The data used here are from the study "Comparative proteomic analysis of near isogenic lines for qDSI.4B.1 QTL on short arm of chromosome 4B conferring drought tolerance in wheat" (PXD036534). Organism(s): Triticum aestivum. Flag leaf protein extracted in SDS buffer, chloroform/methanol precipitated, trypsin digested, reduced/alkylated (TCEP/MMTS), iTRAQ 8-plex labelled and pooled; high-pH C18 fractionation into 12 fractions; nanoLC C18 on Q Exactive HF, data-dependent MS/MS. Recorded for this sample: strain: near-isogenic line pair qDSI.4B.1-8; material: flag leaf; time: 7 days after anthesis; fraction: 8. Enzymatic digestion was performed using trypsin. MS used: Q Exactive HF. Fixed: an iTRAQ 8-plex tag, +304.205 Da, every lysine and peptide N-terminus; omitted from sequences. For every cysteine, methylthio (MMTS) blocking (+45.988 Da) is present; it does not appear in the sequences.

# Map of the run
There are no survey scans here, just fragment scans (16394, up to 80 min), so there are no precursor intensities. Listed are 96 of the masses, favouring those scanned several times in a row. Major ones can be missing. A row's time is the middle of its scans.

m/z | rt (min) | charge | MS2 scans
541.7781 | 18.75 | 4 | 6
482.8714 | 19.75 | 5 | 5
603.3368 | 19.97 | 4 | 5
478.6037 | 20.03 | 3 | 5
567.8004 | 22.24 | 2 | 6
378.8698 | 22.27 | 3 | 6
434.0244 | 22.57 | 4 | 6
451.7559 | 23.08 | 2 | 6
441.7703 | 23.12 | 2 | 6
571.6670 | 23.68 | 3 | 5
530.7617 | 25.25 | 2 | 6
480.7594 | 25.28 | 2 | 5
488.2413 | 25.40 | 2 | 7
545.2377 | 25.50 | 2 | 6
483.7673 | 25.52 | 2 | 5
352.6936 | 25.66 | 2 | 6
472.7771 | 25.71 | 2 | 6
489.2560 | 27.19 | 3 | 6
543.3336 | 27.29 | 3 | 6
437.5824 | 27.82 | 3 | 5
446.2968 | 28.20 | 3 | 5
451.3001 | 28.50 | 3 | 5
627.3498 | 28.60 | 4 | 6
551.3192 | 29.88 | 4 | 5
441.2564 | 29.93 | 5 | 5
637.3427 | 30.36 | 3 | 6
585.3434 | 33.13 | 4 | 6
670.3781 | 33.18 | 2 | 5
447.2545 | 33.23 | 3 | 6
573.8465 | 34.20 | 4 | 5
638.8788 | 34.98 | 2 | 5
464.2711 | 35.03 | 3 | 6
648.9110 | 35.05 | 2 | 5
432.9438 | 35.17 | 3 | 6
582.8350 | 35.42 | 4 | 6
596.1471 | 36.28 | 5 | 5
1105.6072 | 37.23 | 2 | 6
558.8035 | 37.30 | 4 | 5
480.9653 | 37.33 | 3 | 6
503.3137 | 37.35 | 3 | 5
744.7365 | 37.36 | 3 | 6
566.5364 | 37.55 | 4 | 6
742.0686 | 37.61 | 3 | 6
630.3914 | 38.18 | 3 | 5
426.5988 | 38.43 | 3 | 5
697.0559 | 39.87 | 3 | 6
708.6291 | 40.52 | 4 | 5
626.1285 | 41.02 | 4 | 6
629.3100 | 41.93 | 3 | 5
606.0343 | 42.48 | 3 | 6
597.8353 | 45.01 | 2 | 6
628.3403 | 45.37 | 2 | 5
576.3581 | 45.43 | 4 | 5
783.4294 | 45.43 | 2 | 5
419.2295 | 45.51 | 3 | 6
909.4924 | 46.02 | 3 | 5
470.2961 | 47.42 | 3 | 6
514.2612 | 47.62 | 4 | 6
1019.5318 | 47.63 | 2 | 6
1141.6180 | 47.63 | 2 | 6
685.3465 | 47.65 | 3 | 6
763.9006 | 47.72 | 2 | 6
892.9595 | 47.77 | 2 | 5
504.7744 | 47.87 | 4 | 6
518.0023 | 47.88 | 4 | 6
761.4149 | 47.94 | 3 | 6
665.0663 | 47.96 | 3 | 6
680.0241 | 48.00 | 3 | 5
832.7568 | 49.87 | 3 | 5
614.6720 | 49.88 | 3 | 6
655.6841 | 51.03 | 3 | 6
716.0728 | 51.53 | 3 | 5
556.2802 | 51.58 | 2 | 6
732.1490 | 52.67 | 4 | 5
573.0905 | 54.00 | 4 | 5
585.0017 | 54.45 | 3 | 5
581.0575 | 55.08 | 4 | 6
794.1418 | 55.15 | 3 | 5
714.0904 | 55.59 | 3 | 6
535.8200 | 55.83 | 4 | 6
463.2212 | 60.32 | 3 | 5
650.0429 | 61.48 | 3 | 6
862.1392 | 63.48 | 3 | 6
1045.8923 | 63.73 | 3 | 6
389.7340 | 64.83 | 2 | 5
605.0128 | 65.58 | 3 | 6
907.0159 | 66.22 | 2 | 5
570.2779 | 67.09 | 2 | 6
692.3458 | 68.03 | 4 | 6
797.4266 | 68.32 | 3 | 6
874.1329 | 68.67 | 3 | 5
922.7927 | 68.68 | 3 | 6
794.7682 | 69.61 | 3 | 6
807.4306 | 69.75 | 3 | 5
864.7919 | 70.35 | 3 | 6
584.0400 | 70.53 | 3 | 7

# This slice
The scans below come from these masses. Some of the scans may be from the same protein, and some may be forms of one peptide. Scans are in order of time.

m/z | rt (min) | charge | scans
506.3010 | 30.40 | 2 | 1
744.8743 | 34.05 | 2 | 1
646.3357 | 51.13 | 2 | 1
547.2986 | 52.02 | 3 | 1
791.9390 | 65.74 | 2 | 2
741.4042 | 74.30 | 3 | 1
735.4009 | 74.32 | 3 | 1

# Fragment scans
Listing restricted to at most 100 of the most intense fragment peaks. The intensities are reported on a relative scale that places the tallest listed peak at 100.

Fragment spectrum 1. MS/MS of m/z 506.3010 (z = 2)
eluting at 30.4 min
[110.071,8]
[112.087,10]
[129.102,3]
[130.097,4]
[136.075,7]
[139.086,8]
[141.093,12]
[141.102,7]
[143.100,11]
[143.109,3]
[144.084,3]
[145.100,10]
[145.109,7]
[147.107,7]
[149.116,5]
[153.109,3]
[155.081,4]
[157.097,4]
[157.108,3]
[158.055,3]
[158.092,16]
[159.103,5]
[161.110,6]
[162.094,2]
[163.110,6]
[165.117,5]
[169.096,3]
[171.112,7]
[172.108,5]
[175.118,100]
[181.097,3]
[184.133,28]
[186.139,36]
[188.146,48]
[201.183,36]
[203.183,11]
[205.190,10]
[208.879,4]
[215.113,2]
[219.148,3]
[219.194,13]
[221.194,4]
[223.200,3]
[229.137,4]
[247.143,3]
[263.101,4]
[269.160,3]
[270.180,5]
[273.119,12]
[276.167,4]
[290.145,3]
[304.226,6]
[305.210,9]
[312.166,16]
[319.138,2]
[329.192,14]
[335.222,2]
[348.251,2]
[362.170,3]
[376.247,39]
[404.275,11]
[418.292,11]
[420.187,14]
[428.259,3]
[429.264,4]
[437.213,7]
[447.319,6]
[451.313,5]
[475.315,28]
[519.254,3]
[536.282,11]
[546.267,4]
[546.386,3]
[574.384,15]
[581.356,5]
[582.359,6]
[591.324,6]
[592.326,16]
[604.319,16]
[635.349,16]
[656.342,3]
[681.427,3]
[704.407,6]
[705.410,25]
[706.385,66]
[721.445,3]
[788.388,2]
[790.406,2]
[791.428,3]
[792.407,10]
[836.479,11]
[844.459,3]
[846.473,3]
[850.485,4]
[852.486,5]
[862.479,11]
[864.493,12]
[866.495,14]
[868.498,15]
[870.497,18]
Labelled peaks: no ion series assigned
Rank 1: no reliable match

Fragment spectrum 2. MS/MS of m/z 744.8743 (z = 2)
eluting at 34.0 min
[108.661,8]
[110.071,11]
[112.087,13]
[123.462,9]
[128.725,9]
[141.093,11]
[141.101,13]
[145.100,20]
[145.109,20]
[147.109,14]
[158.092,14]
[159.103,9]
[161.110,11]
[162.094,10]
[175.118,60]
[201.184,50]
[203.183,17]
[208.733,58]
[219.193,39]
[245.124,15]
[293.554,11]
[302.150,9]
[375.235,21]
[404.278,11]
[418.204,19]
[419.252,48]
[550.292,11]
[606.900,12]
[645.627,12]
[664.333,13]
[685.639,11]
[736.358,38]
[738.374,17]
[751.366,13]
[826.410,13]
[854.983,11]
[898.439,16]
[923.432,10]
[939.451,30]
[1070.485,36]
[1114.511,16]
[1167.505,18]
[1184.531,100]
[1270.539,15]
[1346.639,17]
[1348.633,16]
Labelled peaks: 175.118 [y1]; 419.252 [b1]; 736.358 [prec-NH3²⁺]; 1070.485 [y9]; 939.451 [y8]; 375.235 [y3]; 738.374 [y6]; 1114.511 [b7]; 898.439 [b5]; 245.124 [y2-NH3]; 158.092 [y1-NH3]; 112.087 [Imm-R-NH3]; 664.333 [b3]; 751.366 [b4]; 550.292 [b2]
Rank 1: NMNSFSEISR - 0.99
From: Glutamyl-tRNA(Gln) amidotransferase subunit B, chloroplastic/mitochondrial (GATB, A0A7H4LH80)

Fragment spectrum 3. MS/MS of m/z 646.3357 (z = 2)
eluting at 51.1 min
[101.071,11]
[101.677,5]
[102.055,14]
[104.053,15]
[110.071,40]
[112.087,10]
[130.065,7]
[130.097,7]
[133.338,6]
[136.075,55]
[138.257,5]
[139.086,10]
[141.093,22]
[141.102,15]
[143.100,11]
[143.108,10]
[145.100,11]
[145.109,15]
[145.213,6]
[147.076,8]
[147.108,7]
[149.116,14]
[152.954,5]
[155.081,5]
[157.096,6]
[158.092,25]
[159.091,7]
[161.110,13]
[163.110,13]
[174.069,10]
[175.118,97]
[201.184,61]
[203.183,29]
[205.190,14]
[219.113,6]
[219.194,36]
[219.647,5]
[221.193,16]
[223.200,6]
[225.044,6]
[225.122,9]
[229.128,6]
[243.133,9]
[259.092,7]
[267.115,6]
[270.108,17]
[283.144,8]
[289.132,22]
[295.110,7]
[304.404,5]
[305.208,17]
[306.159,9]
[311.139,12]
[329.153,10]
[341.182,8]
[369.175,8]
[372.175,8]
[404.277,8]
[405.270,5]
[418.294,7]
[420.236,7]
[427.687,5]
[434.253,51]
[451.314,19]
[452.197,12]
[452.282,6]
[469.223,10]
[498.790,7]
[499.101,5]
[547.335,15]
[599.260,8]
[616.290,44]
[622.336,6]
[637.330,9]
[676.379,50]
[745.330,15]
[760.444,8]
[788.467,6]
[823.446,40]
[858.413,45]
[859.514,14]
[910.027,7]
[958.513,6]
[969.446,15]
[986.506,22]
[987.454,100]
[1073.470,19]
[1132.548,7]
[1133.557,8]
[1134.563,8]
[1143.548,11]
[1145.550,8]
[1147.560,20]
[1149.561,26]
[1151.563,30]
Labelled peaks: 175.118 [y1]; 136.075 [Imm-Y]; 434.253 [b1]; 676.379 [b3]; 858.413 [y6]; 616.290 [y4]; 823.446 [b4]; 158.092 [y1-NH3]; 289.132 [y2-NH3]; 986.506 [b5]; 547.335 [b2]; 104.053 [Imm-M]; 745.330 [y5]; 102.055 [Imm-E]; 452.197 [y3-NH3]; 469.223 [y3]; 112.087 [Imm-R-NH3]; 306.159 [y2]; 637.330 [prec-H2O²⁺]; 599.260 [y4-NH3]; 958.513 [a5]
Rank 1: ELEFYMR - 0.99
From: 40S ribosomal protein S8 (CAMPLR22A2D_LOCUS2741, A0A9R1JGM9)

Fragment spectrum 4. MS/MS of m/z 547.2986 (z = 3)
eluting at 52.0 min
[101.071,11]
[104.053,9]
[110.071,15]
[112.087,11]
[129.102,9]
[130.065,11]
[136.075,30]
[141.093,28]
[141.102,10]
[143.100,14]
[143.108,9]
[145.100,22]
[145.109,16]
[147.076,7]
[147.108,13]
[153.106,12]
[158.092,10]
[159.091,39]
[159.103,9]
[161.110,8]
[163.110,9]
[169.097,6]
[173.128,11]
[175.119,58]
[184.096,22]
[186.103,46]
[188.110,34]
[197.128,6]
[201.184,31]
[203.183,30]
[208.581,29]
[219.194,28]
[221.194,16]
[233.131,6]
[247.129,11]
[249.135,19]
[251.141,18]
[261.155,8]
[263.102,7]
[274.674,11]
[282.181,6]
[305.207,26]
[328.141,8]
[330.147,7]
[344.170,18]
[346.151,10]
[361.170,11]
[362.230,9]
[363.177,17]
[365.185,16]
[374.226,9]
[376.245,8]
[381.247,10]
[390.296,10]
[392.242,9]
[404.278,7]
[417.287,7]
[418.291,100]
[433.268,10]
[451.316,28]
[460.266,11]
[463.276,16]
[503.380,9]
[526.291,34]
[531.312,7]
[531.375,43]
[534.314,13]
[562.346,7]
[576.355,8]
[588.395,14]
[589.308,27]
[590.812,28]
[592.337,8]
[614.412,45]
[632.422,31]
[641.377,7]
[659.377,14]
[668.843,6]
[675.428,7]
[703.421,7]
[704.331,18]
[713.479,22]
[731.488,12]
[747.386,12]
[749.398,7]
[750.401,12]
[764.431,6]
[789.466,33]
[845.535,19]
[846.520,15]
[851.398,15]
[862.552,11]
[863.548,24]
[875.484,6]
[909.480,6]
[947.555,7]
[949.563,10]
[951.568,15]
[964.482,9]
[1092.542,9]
Labelled peaks: 175.119 [y1]; 159.091 [Imm-W]; 526.291 [b6²⁺]; 590.812 [b7²⁺]; 589.308 [y4]; 704.331 [y5]; 344.170 [y2-NH3]; 851.398 [y6]; 659.377 [b3-NH3]; 101.071 [Imm-Q]; 274.674 [b2²⁺]; 112.087 [Imm-R-NH3]; 460.266 [y3]; 158.092 [y1-NH3]; 392.242 [b1]; 964.482 [y7]; 1092.542 [y8]; 531.312 [b2-NH3]
Rank 1: SRQLFDEVWR - 0.99
From: NAD(P)-binding domain-containing protein (CFC21_099233, A0A9R1LYL9)

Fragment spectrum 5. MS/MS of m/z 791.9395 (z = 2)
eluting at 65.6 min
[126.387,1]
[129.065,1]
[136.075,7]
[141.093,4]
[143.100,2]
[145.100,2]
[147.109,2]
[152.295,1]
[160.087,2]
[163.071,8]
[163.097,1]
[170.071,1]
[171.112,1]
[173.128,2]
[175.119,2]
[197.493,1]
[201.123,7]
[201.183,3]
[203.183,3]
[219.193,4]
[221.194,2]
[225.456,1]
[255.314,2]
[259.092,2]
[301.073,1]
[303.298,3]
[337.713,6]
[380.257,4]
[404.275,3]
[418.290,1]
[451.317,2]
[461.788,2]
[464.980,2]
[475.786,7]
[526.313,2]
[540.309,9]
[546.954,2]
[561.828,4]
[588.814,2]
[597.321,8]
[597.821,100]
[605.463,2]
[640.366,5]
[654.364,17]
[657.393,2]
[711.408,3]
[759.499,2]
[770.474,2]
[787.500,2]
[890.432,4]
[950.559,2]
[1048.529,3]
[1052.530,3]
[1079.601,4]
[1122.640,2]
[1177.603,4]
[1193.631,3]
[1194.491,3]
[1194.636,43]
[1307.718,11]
Labelled peaks: 597.821 [b7²⁺]; 1194.636 [b7]; 654.364 [b8²⁺]; 1307.718 [b8]; 540.309 [b6²⁺]; 163.071 [y2]; 201.123 [int. IS]; 136.075 [Imm-Y]; 475.786 [b5²⁺]; 1177.603 [b7-NH3]; 1079.601 [b6]; 404.275 [b1]; 770.474 [b4-NH3]; 173.128 [int. IS-CO]; 787.500 [b4]; 657.393 [b3-NH3]; 588.814 [b7-H2O²⁺]; 950.559 [b5]
Rank 1: VRNIYEDIISG - 0.99
From: Cyanobacterial aminoacyl-tRNA synthetase CAAD domain-containing protein (A0A3B5ZVQ1)

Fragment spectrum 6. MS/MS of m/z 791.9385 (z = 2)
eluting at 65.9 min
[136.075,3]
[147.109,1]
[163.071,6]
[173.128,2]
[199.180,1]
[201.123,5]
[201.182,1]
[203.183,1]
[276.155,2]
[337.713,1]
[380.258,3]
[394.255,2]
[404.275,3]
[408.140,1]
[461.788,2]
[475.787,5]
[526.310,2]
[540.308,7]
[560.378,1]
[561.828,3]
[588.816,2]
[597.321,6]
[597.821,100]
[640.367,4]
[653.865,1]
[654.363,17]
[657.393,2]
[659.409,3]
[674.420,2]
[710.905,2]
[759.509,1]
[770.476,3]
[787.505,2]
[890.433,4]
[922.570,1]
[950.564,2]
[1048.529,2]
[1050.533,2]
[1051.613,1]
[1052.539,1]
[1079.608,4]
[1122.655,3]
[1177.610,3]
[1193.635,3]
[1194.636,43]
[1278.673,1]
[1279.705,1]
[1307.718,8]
Same precursor as scan 5 and at about the same time. Recurring here: that scan's b5²⁺, b6, b6²⁺, b7, b7²⁺, b8, b8²⁺ and y2.
Labelled peaks: 597.821 [b7²⁺]; 1194.636 [b7]; 654.363 [b8²⁺]; 1307.718 [b8]; 540.308 [b6²⁺]; 163.071 [y2]; 201.123 [int. IS]; 475.787 [b5²⁺]; 1079.608 [b6]; 136.075 [Imm-Y]; 1177.610 [b7-NH3]; 770.476 [b4-NH3]; 404.275 [b1]; 710.905 [b9²⁺]; 787.505 [b4]; 657.393 [b3-NH3]; 588.816 [b7-H2O²⁺]; 173.128 [int. IS-CO]; 276.155 [y3]; 674.420 [b3]; 950.564 [b5]; 408.140 [int. YED]; 759.509 [a4]; 560.378 [b2]; 1051.613 [a6]; 922.570 [a5]
Rank 1: VRNIYEDIISG - 0.99
From: Cyanobacterial aminoacyl-tRNA synthetase CAAD domain-containing protein (A0A3B5ZVQ1)

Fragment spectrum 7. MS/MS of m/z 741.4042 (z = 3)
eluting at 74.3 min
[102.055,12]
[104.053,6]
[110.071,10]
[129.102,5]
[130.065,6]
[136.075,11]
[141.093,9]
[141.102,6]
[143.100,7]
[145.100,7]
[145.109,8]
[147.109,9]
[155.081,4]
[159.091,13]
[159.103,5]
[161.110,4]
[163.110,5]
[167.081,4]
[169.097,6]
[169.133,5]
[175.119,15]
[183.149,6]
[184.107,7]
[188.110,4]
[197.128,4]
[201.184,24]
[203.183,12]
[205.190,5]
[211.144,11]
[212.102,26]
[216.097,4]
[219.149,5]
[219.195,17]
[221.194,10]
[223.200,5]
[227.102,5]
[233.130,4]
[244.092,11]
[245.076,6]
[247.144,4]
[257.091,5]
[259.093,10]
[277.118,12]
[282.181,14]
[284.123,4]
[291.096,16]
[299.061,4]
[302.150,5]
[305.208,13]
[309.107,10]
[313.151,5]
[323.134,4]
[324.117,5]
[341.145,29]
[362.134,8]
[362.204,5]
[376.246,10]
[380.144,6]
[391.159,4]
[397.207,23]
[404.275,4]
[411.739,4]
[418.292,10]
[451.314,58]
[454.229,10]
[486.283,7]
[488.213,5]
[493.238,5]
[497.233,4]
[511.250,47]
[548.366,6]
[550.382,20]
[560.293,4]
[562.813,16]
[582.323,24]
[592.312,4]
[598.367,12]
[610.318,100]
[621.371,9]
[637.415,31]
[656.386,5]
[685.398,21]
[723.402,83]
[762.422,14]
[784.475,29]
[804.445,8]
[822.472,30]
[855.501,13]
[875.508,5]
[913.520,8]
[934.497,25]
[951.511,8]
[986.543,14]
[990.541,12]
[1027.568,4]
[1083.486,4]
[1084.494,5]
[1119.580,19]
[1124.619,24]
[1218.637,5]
Labelled peaks: 784.475 [y8]; 685.398 [y7]; 1119.580 [b8]; 175.119 [y1]; 762.422 [b5]; 855.501 [y9]; 102.055 [Imm-E]; 598.367 [y6]; 990.541 [b7]; 376.246 [b1]; 104.053 [Imm-M]; 875.508 [b6]; 1218.637 [b9]
Rank 1: AASLDLDEVM(ox)AVSPVGLGR selected as M+2 - 0.90
From: NAD(P)-binding domain-containing protein (CFC21_099233, A0A9R1LYL9)

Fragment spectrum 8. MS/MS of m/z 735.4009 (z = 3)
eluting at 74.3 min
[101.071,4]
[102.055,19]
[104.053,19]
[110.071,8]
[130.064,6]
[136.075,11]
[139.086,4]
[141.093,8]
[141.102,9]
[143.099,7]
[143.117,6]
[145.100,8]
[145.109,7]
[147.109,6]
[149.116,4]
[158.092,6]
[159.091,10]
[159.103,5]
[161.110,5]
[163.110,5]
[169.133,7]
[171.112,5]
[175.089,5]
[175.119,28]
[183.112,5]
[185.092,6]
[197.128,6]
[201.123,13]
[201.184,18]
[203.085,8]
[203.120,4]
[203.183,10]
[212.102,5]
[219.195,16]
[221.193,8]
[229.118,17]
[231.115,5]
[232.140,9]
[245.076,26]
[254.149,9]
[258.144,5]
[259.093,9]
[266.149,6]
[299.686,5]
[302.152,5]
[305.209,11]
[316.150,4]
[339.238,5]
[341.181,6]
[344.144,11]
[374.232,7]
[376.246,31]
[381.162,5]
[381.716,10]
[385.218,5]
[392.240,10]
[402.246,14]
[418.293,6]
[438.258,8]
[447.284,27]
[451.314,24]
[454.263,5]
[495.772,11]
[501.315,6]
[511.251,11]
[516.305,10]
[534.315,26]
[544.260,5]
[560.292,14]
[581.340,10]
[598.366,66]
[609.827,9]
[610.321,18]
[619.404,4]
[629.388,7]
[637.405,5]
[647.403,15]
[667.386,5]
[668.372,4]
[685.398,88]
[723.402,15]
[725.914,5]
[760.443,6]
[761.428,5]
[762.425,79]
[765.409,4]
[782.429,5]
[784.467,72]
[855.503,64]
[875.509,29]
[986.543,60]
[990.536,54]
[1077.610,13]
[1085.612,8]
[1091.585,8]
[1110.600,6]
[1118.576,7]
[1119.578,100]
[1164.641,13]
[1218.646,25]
Labelled peaks: 1119.578 [b8]; 685.398 [y7]; 762.425 [b5]; 784.467 [y8]; 598.366 [y6]; 855.503 [y9]; 986.543 [y10]; 990.536 [b7]; 376.246 [b1]; 875.509 [b6]; 175.119 [y1]; 447.284 [b2]; 534.315 [b3]; 245.076 [int. DE]; 1218.646 [b9]; 102.055 [Imm-E]; 104.053 [Imm-M]; 610.321 [y18³⁺]; 229.118 [int. LD]; 647.403 [b4]; 402.246 [y4]; 201.123 [int. SL]; 344.144 [int. DLD]; 581.340 [y6-NH3]; 516.305 [b3-H2O]; 232.140 [y2]; 254.149 [int. PVG]; 203.085 [int. MA]; 1091.585 [a8]; 1085.612 [y11]; 629.388 [b4-H2O]; 169.133 [int. PV-CO]; 501.315 [y5]; 197.128 [int. PV]; 143.117 [int. AV-CO]; 185.092 [int. SP]; 158.092 [y1-NH3]; 341.181 [int. SPVG]; 299.686 [y6²⁺]; 183.112 [int. SL-H2O]; 258.144 [int. AVS]; 667.386 [y7-H2O]; 302.152 [int. VMA]; 231.115 [int. VM]; 171.112 [int. AV]; 385.218 [y4-NH3]; 175.089 [int. MA-CO]; 203.120 [int. VM-CO]; 619.404 [a4]; 316.150 [int. SLD]; 668.372 [y7-NH3]
Rank 1: AASLDLDEVMAVSPVGLGR - 0.99
From: NAD(P)-binding domain-containing protein (CFC21_099233, A0A9R1LYL9)

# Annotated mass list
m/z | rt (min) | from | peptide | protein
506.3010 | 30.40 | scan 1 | unassigned | -
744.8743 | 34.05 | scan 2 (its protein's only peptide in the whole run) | NMNSFSEISR | GATB (rests on one peptide)
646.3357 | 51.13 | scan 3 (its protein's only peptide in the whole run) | ELEFYMR | 40S ribosomal protein S8 (A0A9R1JGM9) (rests on one peptide)
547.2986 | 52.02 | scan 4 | SRQLFDEVWR | NAD(P)-binding domain-containing protein (A0A9R1LYL9)
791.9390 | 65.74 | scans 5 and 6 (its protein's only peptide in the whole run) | VRNIYEDIISG | Cyanobacterial aminoacyl-tRNA synthetase CAAD domain-containing protein (A0A3B5ZVQ1) (rests on one peptide)
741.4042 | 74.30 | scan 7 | AASLDLDEVM(ox)AVSPVGLGR selected as M+2 | NAD(P)-binding domain-containing protein (A0A9R1LYL9)
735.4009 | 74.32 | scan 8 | AASLDLDEVMAVSPVGLGR | NAD(P)-binding domain-containing protein (A0A9R1LYL9)

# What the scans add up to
- Scans 4, 7 and 8: 2 peptides of NAD(P)-binding domain-containing protein (CFC21_099233, A0A9R1LYL9). These scans cover residues 131-149 and 151-160 of its 638 residues.